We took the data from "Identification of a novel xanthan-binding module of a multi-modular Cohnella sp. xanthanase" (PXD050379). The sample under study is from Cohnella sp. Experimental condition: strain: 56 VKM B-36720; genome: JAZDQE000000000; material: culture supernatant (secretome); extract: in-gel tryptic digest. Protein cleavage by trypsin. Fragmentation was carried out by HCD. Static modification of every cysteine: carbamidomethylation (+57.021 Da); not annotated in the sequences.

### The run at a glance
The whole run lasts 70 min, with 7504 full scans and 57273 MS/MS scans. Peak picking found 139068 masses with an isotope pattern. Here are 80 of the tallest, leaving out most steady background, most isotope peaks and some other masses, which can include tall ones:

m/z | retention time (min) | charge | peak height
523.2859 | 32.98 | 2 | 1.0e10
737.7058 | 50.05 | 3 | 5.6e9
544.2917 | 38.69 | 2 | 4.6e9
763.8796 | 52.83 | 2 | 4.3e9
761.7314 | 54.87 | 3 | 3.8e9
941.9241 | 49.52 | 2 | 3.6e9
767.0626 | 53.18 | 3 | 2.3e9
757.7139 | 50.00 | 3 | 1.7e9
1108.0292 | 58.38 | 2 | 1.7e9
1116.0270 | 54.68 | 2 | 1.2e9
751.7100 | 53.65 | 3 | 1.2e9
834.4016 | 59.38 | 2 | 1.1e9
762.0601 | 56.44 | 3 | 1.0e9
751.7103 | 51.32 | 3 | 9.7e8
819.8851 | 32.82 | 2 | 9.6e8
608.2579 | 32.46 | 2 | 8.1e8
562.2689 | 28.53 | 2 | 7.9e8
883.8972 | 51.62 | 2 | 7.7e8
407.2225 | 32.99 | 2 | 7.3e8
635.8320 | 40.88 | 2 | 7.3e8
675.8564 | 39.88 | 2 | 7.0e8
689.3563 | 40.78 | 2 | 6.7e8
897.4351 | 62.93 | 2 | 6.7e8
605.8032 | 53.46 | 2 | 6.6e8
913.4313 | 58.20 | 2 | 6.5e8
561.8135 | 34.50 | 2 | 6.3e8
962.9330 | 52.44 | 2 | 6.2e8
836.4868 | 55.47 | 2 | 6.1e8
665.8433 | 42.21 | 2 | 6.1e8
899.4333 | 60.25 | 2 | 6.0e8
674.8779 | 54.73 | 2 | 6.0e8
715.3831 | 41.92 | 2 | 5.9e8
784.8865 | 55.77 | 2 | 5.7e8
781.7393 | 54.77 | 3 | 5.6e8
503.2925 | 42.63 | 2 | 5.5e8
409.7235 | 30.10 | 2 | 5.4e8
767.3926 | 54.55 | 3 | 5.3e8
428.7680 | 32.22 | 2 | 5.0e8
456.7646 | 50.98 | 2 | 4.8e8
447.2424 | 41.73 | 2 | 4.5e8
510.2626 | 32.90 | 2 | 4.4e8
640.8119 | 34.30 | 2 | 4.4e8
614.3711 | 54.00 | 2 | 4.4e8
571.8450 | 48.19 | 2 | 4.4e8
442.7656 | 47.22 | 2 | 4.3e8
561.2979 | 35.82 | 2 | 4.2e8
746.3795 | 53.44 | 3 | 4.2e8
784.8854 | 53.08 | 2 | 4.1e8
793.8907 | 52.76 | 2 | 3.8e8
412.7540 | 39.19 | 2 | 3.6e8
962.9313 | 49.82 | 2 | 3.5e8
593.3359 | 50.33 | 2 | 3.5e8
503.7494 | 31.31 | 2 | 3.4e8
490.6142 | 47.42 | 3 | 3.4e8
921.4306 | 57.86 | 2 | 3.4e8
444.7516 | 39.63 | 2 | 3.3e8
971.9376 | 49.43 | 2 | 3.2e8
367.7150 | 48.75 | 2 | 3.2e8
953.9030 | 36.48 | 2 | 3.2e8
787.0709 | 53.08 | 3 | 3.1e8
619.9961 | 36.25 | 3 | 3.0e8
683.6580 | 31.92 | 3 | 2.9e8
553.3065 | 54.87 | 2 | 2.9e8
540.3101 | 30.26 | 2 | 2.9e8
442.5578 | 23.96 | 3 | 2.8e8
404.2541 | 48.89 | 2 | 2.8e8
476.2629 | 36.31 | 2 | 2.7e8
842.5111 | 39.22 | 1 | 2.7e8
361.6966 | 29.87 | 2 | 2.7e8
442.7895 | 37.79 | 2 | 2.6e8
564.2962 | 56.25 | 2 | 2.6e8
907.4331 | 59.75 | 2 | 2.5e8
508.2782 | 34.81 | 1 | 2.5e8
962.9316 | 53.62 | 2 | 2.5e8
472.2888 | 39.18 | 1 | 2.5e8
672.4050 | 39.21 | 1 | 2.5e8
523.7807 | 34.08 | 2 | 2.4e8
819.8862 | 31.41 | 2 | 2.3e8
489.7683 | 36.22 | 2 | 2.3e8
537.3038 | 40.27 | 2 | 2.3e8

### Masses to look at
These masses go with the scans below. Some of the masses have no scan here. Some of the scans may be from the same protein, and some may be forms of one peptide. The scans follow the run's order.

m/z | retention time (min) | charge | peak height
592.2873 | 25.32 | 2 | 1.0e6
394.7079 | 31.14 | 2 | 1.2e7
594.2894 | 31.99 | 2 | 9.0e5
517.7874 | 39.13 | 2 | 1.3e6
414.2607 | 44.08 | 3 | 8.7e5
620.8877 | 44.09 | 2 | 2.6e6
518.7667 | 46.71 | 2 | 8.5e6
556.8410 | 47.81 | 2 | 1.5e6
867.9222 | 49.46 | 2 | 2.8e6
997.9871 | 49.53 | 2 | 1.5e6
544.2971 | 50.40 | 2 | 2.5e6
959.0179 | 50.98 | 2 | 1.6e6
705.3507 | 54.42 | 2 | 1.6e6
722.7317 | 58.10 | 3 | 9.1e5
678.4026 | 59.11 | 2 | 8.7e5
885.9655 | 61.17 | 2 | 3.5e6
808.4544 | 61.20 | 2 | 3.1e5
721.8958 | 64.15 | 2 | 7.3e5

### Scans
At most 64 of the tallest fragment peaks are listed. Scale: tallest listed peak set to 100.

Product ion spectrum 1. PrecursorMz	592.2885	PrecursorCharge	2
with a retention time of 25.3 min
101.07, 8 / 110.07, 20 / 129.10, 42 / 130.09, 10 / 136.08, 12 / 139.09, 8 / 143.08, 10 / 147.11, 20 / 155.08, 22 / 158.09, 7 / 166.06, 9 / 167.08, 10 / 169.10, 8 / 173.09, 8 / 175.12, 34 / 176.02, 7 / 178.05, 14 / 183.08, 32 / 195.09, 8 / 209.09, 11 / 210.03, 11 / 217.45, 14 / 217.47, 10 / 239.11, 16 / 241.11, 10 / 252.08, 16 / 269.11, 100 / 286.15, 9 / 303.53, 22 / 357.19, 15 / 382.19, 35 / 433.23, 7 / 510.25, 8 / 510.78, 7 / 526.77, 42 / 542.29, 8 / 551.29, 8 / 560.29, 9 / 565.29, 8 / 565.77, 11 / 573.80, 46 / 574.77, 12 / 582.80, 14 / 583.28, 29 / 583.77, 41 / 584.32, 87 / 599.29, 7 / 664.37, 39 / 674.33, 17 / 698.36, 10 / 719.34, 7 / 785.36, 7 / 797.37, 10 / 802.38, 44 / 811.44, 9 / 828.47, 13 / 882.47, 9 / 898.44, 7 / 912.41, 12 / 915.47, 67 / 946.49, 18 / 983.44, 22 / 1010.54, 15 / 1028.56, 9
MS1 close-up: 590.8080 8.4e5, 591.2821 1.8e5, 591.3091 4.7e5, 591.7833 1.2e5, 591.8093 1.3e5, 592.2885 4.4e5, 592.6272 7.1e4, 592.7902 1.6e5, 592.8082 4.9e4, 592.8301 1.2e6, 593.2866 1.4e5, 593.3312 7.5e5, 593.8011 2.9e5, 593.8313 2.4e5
Matched peaks: none made
Call: no confident match

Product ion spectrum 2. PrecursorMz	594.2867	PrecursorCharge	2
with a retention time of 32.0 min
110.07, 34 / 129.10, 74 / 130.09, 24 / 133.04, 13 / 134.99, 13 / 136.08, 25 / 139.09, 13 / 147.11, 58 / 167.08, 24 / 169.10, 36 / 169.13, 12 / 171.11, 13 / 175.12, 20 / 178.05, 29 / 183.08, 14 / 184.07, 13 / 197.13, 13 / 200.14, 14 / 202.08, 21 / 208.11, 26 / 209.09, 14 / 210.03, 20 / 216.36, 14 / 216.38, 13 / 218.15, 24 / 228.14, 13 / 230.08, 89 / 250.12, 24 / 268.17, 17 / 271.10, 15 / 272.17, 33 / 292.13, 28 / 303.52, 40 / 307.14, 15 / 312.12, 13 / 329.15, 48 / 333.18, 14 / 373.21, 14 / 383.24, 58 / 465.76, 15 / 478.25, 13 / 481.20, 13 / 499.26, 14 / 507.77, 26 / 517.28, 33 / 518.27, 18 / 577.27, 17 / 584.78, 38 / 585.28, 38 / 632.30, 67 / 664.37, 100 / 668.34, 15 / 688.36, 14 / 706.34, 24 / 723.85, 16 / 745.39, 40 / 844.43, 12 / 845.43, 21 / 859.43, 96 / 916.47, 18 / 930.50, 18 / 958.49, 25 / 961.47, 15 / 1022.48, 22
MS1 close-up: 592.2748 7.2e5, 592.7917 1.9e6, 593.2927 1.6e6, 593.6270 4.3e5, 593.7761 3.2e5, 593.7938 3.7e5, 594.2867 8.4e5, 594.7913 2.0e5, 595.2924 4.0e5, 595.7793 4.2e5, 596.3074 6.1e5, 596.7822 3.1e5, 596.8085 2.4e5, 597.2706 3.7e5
Matched peaks: none made
Call: unassigned

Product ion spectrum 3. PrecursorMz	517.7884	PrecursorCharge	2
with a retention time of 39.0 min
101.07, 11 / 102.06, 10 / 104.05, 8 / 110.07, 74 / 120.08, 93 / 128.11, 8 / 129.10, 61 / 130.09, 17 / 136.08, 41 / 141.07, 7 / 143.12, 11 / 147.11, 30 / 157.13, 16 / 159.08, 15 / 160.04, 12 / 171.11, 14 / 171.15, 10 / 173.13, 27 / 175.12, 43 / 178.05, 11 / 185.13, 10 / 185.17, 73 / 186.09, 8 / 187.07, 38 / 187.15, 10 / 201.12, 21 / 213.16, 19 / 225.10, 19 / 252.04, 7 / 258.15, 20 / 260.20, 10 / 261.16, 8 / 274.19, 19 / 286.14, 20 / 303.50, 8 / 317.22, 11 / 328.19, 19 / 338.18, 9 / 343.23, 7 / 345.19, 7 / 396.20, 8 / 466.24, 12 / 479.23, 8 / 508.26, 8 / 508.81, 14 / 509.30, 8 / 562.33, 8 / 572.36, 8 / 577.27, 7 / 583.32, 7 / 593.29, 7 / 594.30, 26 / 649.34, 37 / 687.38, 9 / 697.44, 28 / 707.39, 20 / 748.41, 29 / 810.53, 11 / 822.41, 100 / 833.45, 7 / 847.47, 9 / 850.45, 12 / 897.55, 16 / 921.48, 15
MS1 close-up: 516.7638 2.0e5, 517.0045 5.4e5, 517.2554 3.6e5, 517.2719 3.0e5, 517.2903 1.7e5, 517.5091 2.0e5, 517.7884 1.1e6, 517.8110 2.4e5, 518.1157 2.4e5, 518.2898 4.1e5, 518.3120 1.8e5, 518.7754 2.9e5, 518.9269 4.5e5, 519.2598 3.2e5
Matched peaks:
101.07,imm(Q)
136.08,imm(Y)
175.12,y1
185.17,a2
213.16,b2
328.19,b3
466.24,y3
577.27,y4-NH3
594.30,y4
707.39,y5
822.41,y6
921.48,y7
Call: LVDIQYQR
Probability correct: 95%
From: UvrABC system protein B (uvrB, A0ABT6TU65, Cohnella hashimotonis)

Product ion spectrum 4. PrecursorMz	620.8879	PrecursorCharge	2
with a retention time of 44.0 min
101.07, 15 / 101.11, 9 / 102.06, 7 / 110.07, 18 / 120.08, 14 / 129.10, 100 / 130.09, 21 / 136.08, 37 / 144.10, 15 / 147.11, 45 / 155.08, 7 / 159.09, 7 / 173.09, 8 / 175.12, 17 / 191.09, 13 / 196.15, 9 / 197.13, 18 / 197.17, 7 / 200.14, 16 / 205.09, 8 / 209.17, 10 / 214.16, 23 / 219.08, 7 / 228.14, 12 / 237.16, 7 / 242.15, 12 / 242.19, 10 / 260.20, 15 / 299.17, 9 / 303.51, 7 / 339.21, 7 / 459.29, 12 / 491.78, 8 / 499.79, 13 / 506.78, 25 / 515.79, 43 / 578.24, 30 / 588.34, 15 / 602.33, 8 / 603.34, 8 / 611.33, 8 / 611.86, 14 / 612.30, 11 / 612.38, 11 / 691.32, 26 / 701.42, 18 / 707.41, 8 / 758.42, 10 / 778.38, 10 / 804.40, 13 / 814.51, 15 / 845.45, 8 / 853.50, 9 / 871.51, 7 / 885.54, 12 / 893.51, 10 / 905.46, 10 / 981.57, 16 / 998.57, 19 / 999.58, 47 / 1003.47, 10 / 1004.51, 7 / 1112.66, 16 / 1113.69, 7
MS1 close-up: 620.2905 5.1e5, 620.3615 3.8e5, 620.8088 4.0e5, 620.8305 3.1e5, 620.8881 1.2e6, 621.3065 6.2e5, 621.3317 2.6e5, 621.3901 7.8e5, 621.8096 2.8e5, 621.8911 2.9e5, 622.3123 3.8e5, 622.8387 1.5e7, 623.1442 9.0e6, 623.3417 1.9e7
Matched peaks:
101.07,imm(Q)
101.11,a1
102.06,imm(E)
129.10,y1-H2O
130.09,y1-NH3
147.11,y1
242.19,b2
260.20,y2
299.17,internal-LNA
339.21,b3-NH3
459.29,y4
491.78,y9-NH3(2+)
588.34,y5
612.38,precursor-NH3(2+)
701.42,y6
814.51,y7
853.50,b8
885.54,y8
981.57,b9
999.58,y9
1112.66,y10
Call: KLNALIEAQIK
Probability correct: 99%
From: DUF3298 and DUF4163 domain-containing protein (KB449_26520, A0ABT6TNY1, Cohnella hashimotonis)

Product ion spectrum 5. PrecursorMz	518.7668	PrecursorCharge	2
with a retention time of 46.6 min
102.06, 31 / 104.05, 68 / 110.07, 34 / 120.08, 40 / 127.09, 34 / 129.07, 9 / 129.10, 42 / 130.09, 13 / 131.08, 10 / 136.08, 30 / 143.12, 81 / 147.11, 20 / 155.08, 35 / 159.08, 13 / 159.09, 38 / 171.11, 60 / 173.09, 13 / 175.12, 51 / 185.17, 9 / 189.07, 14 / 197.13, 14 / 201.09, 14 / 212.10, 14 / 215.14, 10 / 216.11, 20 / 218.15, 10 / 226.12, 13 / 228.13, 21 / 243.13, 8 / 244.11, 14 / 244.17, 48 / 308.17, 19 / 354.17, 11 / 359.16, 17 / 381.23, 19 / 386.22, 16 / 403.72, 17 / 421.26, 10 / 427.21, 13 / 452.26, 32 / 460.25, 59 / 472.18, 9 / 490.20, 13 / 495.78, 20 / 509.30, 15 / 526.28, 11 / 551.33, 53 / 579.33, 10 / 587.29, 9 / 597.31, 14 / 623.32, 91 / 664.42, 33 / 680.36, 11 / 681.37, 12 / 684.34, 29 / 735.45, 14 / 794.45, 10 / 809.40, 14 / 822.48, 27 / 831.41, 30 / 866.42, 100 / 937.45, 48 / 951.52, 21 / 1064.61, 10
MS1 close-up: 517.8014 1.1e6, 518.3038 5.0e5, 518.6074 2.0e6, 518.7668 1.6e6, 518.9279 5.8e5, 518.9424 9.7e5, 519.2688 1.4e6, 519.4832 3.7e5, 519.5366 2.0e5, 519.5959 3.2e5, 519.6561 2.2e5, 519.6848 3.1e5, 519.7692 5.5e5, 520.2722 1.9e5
Matched peaks:
136.08,imm(Y)
143.12,a2
159.09,imm(W)
171.11,b2
175.12,y1
228.13,b3
460.25,y4
623.32,y5
809.40,y6
866.42,y7
937.45,y8
Call: VAGWYGLDR
Probability correct: 99%
From: Thiosulfate dehydrogenase [quinone] large subunit (DFP98_1674, A0A3D9HQ77, Cohnella phaseoli)

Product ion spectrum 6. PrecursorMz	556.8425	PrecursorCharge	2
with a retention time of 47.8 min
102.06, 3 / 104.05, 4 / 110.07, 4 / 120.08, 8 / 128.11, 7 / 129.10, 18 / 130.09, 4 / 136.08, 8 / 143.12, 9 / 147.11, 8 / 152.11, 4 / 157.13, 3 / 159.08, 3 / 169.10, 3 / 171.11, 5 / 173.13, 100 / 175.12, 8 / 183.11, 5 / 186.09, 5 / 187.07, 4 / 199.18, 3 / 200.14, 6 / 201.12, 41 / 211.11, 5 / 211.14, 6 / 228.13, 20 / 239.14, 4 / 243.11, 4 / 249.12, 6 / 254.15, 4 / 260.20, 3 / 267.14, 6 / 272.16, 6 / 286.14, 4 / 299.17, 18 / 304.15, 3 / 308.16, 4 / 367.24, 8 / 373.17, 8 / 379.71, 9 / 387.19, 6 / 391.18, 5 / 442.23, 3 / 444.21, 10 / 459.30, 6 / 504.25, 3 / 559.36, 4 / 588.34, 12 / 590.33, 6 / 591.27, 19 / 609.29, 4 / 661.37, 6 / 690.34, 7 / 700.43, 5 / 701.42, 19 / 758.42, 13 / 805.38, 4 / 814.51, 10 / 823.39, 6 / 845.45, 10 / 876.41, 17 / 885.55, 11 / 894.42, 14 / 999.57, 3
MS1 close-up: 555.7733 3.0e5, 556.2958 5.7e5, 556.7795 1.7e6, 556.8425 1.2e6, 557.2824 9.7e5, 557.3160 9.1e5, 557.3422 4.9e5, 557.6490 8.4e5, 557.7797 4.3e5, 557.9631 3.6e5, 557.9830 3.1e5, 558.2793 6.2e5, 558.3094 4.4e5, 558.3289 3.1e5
Relative to scan 4, this peptide measures about 128.09 Da lighter. Shared peaks include scan 4's y1, y2, y4, y5, y6, y7 and y8.
Matched peaks:
102.06,imm(E)
129.10,y1-H2O
130.09,y1-NH3
147.11,y1
200.14,a2
211.11,b2-NH3
228.13,b2
260.20,y2
299.17,b3
442.23,internal-IEAQ
459.30,y4
588.34,y5
701.42,y6
814.51,y7
885.55,y8
Call: LNALIEAQIK
Probability correct: 99%
From: DUF3298 and DUF4163 domain-containing protein (KB449_26520, A0ABT6TNY1, Cohnella hashimotonis)

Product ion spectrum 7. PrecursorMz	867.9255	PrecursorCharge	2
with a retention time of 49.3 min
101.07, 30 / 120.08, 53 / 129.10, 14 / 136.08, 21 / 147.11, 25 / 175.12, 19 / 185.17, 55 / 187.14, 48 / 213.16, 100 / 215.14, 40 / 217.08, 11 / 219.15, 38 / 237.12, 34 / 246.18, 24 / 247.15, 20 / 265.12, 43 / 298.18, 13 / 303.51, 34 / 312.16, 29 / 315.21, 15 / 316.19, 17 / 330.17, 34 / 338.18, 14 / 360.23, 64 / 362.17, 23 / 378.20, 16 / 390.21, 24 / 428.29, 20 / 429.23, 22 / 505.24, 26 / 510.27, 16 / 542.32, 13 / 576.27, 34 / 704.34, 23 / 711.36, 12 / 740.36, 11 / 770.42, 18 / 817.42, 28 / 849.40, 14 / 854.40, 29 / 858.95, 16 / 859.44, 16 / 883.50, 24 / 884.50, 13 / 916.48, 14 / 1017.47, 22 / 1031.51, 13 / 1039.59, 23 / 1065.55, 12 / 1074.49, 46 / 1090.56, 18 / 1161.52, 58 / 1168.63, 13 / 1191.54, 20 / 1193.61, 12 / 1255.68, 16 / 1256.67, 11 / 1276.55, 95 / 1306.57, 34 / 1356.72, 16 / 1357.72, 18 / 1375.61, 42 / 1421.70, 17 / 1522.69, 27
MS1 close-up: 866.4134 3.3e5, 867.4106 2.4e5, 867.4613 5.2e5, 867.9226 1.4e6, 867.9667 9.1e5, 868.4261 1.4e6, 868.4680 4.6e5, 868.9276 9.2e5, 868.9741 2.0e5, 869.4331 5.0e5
Matched peaks:
101.07,imm(Q)
175.12,y1
187.14,a2
215.14,b2
298.18,b3-H2O
312.16,internal-TLD-H2O
316.19,b3
330.17,internal-TLD
390.21,y4
505.24,y5
576.27,y6
704.34,b6
817.42,y8
916.48,y9
1031.51,b9
1191.54,y11
1306.57,y12
Call: TITLDCDVLQADGGTR
Probability correct: 99%
From: Ribonuclease PH (rph, A0ABT6TDC4, Cohnella hashimotonis)

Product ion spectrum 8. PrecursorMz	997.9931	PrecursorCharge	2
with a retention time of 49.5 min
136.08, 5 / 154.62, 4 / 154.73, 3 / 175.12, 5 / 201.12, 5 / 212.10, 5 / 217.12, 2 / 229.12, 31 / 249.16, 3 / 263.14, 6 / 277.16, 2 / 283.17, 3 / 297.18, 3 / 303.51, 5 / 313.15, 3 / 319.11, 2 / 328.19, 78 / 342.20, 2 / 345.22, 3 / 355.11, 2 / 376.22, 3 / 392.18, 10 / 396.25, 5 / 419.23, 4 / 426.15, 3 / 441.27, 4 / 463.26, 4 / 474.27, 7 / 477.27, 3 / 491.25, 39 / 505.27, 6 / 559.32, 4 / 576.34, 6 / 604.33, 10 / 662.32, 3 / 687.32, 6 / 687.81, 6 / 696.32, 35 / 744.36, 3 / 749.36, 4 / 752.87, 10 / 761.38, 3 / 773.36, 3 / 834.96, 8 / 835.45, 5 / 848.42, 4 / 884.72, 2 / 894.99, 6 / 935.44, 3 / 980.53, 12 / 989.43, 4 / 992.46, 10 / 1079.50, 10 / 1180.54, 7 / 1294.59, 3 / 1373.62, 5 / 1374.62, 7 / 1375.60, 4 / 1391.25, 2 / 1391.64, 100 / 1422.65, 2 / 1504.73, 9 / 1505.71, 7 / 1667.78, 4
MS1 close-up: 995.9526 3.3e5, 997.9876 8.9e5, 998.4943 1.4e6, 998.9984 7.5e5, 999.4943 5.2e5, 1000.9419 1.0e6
Matched peaks: none made
Call: unassigned

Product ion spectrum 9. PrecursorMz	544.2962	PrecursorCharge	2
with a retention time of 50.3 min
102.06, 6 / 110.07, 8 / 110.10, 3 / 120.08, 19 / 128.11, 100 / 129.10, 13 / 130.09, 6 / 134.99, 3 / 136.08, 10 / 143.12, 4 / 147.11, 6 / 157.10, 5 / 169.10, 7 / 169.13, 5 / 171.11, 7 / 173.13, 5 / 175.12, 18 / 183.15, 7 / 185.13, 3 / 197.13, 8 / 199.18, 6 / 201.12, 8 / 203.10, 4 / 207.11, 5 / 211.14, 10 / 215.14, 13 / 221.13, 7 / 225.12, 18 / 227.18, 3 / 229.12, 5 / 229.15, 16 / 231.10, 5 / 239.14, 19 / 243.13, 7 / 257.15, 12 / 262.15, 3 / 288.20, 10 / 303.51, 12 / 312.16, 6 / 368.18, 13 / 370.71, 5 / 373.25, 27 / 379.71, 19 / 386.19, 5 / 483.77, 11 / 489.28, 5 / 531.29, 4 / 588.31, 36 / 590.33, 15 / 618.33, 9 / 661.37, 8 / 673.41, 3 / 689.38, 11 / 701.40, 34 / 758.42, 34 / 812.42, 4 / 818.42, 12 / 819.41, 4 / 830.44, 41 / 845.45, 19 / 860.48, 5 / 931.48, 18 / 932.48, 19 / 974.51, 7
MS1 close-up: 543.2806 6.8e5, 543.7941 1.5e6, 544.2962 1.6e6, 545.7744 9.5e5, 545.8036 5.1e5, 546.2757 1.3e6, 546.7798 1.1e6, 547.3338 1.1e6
Matched peaks:
102.06,imm(E)
143.12,a2
171.11,b2
175.12,y1
262.15,y2
618.33,y5
689.38,y6
818.42,y7
974.51,y9
Call: LGVEAGWLSR
Probability correct: 90%
From: Thiazole synthase (thiG, A0ABT6TCP9, Cohnella hashimotonis)

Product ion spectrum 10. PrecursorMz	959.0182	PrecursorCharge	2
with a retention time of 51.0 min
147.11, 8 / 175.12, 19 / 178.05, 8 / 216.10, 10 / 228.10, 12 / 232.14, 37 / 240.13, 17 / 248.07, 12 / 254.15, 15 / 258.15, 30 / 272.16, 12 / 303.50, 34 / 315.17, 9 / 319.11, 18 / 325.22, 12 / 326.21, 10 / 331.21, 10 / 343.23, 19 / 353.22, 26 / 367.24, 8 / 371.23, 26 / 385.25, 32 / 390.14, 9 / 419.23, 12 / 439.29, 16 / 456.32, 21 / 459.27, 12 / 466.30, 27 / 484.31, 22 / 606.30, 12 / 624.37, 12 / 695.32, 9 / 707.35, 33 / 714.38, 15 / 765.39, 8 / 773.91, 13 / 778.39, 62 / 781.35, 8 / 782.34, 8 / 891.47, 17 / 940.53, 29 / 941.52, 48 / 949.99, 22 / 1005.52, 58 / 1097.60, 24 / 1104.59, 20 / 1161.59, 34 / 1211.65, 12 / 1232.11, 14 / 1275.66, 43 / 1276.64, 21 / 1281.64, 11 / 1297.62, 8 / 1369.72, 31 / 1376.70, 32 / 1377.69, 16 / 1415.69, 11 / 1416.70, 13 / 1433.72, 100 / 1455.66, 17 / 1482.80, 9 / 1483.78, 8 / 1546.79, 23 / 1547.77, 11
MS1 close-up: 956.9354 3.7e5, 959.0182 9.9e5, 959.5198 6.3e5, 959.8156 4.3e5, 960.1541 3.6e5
Matched peaks:
175.12,y1
216.10,internal-TN
232.14,y2
240.13,b3-H2O
254.15,internal-GTL-H2O
258.15,b3
272.16,internal-GTL
331.21,y3
343.23,a4
353.22,b4-H2O
371.23,b4
385.25,internal-GTLL
456.32,a5
459.27,y4
466.30,b5-H2O
484.31,b5
624.37,b7-H2O
707.35,y6
765.39,y15-NH3(2+)
773.91,y15(2+)
778.39,y7
891.47,y8
941.52,y9-CH4SO
1005.52,y9
1104.59,y10
1161.59,y11
1211.65,y12-CH4SO
1275.66,y12
1369.72,y14-CH4SO
1376.70,y13
1416.70,y14-NH3
1433.72,y14
1482.80,y15-CH4SO
Call: VGTLLGTNGVNIATM(ox)QVGR
Probability correct: 99%
From: D-3-phosphoglycerate dehydrogenase (serA, A0ABT6TF53, Cohnella hashimotonis)

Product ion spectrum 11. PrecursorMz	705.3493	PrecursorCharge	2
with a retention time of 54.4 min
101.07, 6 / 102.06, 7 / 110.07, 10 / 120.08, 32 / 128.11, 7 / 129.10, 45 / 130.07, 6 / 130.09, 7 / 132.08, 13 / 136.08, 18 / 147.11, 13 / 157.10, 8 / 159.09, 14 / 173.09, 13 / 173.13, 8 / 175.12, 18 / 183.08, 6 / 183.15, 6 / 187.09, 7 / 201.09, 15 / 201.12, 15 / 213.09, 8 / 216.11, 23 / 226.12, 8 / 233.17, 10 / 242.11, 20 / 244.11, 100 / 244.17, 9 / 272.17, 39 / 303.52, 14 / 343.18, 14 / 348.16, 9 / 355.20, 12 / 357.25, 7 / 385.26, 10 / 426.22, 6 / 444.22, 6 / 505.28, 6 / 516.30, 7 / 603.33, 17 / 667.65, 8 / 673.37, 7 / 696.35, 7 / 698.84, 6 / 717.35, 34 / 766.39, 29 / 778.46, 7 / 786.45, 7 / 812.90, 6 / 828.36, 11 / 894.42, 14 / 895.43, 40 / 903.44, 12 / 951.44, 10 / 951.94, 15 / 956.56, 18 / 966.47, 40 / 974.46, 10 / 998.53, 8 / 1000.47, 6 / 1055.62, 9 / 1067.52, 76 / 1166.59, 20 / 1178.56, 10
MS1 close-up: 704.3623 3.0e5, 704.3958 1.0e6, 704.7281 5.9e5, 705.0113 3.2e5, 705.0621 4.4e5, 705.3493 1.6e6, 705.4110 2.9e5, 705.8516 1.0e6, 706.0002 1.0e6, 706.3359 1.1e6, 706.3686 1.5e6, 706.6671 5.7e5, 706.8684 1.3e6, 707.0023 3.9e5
Matched peaks:
102.06,imm(E)
136.08,imm(Y)
159.09,imm(W)
173.09,internal-TA
173.13,internal-VT-CO
175.12,y1
183.08,internal-AE-H2O
201.09,internal-AE
201.12,internal-VT
216.11,a2
244.11,b2
272.17,y2
343.18,b3
385.26,y3
426.22,b4-H2O
444.22,b4
603.33,y5
766.39,y6
895.43,y7
966.47,y8
1067.52,y9
1166.59,y10
Call: GWVTAEYAM(ox)LPR
Probability correct: 99%
From: Ribonuclease PH (rph, A0ABT6TDC4, Cohnella hashimotonis)

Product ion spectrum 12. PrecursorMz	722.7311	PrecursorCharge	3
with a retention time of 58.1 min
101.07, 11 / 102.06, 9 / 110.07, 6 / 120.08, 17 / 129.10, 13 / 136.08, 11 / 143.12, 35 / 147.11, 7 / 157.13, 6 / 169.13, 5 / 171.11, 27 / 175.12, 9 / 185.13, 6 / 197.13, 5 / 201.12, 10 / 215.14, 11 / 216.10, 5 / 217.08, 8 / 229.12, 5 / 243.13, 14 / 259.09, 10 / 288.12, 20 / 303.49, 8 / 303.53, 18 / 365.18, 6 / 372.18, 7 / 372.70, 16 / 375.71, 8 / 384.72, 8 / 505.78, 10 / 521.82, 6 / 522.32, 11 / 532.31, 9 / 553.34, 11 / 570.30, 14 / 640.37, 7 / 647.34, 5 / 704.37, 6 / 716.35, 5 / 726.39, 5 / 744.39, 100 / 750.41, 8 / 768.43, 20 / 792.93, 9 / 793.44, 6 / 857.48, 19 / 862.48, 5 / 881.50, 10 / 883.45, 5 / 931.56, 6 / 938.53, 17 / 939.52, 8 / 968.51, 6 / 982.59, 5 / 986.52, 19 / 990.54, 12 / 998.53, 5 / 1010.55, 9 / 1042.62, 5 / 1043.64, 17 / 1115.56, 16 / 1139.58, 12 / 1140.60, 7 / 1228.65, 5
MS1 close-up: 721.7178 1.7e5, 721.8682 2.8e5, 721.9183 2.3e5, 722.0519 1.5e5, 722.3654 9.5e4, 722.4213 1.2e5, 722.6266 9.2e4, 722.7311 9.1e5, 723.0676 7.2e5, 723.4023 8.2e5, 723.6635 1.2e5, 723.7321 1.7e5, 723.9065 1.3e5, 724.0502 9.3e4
Matched peaks:
101.07,imm(Q)
102.06,imm(E)
129.10,y1-H2O
143.12,a2
147.11,y1
169.13,internal-VP-CO
171.11,b2
197.13,internal-VP
201.12,y2-NH3
215.14,internal-LE-CO
216.10,internal-SQ
229.12,internal-DL
243.13,internal-LE
259.09,internal-EE
372.18,internal-LEE
372.70,y7(2+)
532.31,y5
553.34,internal-PKDVL
640.37,internal-PKDVLS
647.34,y6
744.39,y7
793.44,b8-NH3
857.48,y8
938.53,b9
968.51,y9-H2O
986.52,y9
998.53,y18(2+)
1115.56,y10
1228.65,y11
Call: AVPKDVLSQLEELPDLNSAK
Probability correct: 90%
From: D-3-phosphoglycerate dehydrogenase (serA, A0ABT6TF53, Cohnella hashimotonis)

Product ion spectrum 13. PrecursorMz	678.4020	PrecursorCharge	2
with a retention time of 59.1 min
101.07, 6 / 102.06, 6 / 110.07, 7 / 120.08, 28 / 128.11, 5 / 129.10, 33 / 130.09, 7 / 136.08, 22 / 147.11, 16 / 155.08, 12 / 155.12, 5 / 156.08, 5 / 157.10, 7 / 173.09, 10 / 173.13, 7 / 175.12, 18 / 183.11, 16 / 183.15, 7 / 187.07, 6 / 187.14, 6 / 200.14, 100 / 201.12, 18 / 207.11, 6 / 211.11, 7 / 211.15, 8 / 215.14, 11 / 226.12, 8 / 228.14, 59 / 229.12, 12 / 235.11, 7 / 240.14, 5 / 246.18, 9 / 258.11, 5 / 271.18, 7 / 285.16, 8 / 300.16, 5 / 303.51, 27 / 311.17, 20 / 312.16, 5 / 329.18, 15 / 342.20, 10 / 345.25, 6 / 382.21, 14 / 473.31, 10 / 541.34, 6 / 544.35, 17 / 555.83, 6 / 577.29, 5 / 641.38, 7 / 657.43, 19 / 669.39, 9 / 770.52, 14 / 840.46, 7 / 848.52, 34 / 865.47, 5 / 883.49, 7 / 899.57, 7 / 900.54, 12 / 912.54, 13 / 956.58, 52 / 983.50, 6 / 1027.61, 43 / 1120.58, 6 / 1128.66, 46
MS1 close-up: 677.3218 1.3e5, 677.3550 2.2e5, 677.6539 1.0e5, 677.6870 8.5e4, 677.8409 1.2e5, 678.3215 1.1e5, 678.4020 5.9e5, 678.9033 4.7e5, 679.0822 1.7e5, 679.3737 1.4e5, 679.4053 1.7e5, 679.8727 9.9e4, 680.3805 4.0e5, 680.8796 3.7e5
Matched peaks:
101.07,imm(Q)
102.06,imm(E)
129.10,y1-H2O
130.09,y1-NH3
147.11,y1
155.08,internal-TA-H2O
173.09,internal-TA
187.07,internal-GE
187.14,internal-LT-CO
200.14,a2
211.11,b2-NH3
215.14,internal-LT
228.14,b2
246.18,y2
258.11,internal-AGE
300.16,internal-GEI
311.17,b3-H2O
312.16,b3-NH3
329.18,b3
345.25,y3
382.21,b4-H2O
473.31,y4
544.35,y5
555.83,y11-H2O(2+)
657.43,y6
669.39,precursor-H2O(2+)
770.52,y7
865.47,b9-H2O
883.49,b9
899.57,y8
956.58,y9
1027.61,y10
1128.66,y11
Call: NLTAGEIIAQVVK
Probability correct: 99%
From: Probable dual-specificity RNA methyltransferase RlmN (rlmN, A0ABT6THW2, Cohnella hashimotonis)

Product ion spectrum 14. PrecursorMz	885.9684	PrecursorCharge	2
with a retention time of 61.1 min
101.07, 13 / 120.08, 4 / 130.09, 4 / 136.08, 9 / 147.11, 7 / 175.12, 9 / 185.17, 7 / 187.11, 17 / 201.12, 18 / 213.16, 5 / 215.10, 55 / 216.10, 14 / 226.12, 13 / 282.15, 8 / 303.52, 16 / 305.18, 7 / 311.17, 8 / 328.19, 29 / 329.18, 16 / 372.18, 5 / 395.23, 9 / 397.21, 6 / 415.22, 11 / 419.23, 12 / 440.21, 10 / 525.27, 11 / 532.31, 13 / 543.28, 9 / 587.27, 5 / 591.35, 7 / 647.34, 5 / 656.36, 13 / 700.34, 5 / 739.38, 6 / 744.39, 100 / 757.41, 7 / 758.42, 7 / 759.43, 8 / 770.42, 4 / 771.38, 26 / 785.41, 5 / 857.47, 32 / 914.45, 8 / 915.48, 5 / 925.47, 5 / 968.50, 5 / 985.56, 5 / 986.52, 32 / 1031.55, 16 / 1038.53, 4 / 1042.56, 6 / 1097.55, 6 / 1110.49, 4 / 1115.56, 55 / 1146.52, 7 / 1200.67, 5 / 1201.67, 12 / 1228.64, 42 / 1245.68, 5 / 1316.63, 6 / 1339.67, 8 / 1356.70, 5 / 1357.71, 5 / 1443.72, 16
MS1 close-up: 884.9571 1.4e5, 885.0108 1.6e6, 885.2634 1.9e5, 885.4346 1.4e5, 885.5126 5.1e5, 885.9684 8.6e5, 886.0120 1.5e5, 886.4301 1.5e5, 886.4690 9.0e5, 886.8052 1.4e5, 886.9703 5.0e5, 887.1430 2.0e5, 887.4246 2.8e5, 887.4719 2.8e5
Relative to scan 12, the neutral mass is about 395.25 Da lighter. Shared peaks include scan 12's y1, y5, y6, y7, y8, y9, y10 and y11. Moved by the same mass: scan 12's b9 to 543.28 (b5 here).
Matched peaks:
101.07,imm(Q)
130.09,y1-NH3
147.11,y1
185.17,internal-VL-CO
187.11,a2
201.12,y2-NH3
213.16,internal-VL
215.10,b2
216.10,internal-SQ
305.18,y3
311.17,internal-LSQ-H2O
328.19,b3
329.18,internal-LSQ
372.18,internal-LEE
397.21,b4-H2O
415.22,b4
419.23,y4
440.21,internal-PDLN
525.27,b5-H2O
532.31,y5
543.28,b5
647.34,y6
656.36,b6
744.39,y7
757.41,a7
785.41,b7
857.47,y8
914.45,b8
968.50,y9-H2O
986.52,y9
1097.55,y10-H2O
1115.56,y10
1228.64,y11
1339.67,y12-NH3
1356.70,y12
1357.71,y12 M+1
1443.72,y13
Call: DVLSQLEELPDLNSAK
Probability correct: 90%
From: D-3-phosphoglycerate dehydrogenase (serA, A0ABT6TF53, Cohnella hashimotonis)

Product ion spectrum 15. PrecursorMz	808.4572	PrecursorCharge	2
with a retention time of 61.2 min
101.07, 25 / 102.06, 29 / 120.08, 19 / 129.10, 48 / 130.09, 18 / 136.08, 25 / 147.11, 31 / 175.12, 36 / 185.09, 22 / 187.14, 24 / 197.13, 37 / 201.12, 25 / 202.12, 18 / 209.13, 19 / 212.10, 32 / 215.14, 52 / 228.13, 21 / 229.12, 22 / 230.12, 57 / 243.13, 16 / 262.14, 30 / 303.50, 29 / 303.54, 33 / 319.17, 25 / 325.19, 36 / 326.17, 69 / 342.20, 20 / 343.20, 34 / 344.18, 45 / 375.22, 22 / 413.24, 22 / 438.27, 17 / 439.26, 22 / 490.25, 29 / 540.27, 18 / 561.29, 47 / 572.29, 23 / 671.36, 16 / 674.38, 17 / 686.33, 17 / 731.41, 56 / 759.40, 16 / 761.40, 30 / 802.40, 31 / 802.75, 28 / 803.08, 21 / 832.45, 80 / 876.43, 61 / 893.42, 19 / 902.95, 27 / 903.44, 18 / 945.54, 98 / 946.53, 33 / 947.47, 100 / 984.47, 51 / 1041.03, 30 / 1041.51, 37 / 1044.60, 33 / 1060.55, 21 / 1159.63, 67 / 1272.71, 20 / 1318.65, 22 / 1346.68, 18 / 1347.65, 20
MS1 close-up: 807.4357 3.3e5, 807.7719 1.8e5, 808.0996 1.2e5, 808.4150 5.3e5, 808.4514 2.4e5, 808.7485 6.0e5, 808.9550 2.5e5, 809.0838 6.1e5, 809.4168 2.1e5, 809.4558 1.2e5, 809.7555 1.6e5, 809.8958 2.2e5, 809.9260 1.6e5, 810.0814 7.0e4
Matched peaks:
102.06,imm(E)
175.12,y1
187.14,a2
197.13,b2-H2O
215.14,b2
319.17,y3
326.17,b3-H2O
344.18,b3
413.24,internal-GEII
439.26,b4-H2O
572.29,b5
671.36,b6
674.38,y6
731.41,y7
832.45,y8
945.54,y9
1044.60,y10
1159.63,y11
1272.71,y12
Call: ITEIDVLTGEIIGSR
Probability correct: 90%
From: UvrABC system protein B (uvrB, A0ABT6TU65, Cohnella hashimotonis)

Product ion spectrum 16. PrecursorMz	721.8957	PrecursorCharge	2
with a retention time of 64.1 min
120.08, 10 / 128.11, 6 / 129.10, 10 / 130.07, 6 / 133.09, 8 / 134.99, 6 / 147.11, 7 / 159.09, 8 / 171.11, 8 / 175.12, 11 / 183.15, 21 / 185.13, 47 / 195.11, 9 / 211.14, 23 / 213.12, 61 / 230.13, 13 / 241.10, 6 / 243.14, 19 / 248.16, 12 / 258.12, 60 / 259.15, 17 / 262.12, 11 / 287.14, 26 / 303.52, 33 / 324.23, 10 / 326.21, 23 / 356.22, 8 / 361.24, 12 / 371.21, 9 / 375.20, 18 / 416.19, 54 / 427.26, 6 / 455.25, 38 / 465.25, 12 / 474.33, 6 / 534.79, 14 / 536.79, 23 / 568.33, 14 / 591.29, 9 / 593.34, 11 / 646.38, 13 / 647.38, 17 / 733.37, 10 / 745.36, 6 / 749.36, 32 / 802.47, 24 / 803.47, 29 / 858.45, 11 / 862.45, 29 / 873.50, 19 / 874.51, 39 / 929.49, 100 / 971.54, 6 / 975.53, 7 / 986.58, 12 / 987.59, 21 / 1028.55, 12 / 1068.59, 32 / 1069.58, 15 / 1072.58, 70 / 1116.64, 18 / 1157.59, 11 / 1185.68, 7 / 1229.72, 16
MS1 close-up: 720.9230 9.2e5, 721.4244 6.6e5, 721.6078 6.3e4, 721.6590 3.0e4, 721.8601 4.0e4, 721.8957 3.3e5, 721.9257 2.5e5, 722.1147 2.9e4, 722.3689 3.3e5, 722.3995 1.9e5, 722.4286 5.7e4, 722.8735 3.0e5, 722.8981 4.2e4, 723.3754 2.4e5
Matched peaks:
159.09,imm(W)
175.12,y1
230.13,a2
258.12,b2
324.23,internal-LPL
371.21,b3
536.79,y9(2+)
591.29,y4
593.34,y10(2+)
749.36,y6
862.45,y7
975.53,y8
1072.58,y9
1185.68,y10
Call: WALPLLGTPW(diox)TR
Probability correct: 85%
From: Thiosulfate dehydrogenase [quinone] large subunit (DFP98_1674, A0A3D9HQ77, Cohnella phaseoli)

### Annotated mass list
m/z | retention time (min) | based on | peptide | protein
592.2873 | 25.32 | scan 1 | unassigned | -
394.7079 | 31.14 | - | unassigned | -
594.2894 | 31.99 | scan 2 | unassigned | -
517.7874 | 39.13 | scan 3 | LVDIQYQR | uvrB
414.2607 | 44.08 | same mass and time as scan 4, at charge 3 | KLNALIEAQIK | DUF3298 and DUF4163 domain-containing protein (A0ABT6TNY1)
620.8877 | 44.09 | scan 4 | KLNALIEAQIK | DUF3298 and DUF4163 domain-containing protein (A0ABT6TNY1)
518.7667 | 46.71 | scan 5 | VAGWYGLDR | Thiosulfate dehydrogenase [quinone] large subunit (A0A3D9HQ77)
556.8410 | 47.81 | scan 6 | LNALIEAQIK | DUF3298 and DUF4163 domain-containing protein (A0ABT6TNY1)
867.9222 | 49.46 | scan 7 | TITLDCDVLQADGGTR | rph
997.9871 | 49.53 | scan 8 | unassigned | -
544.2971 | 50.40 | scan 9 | LGVEAGWLSR | thiG
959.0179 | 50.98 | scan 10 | VGTLLGTNGVNIATM(ox)QVGR | serA
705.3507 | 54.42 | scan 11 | GWVTAEYAM(ox)LPR | rph
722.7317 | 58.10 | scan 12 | AVPKDVLSQLEELPDLNSAK | serA
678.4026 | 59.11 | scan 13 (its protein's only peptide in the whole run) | NLTAGEIIAQVVK | rlmN (rests on one peptide)
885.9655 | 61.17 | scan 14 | DVLSQLEELPDLNSAK | serA
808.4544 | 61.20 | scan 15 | ITEIDVLTGEIIGSR | uvrB
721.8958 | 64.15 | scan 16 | WALPLLGTPW(diox)TR | Thiosulfate dehydrogenase [quinone] large subunit (A0A3D9HQ77)

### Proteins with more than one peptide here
- Scans 3 and 15: 2 peptides of UvrABC system protein B (uvrB, A0ABT6TU65, Cohnella hashimotonis). These scans cover residues 178-185 and 226-240 of its 662 residues.
- Scans 4 and 6: 2 peptides of DUF3298 and DUF4163 domain-containing protein (KB449_26520, A0ABT6TNY1, Cohnella hashimotonis). These scans cover residues 125-135 of its 202 residues.
- Scans 5 and 16: 2 peptides of Thiosulfate dehydrogenase [quinone] large subunit (DFP98_1674, A0A3D9HQ77, Cohnella phaseoli). These scans cover residues 162-182 of its 186 residues.
- Scans 7 and 11: 2 peptides of Ribonuclease PH (rph, A0ABT6TDC4, Cohnella hashimotonis). These scans cover residues 57-68 and 111-126 of its 248 residues.
- Scans 10, 12 and 14: 3 peptides of D-3-phosphoglycerate dehydrogenase (serA, A0ABT6TF53, Cohnella hashimotonis). These scans cover residues 472-490 and 506-525 of its 530 residues.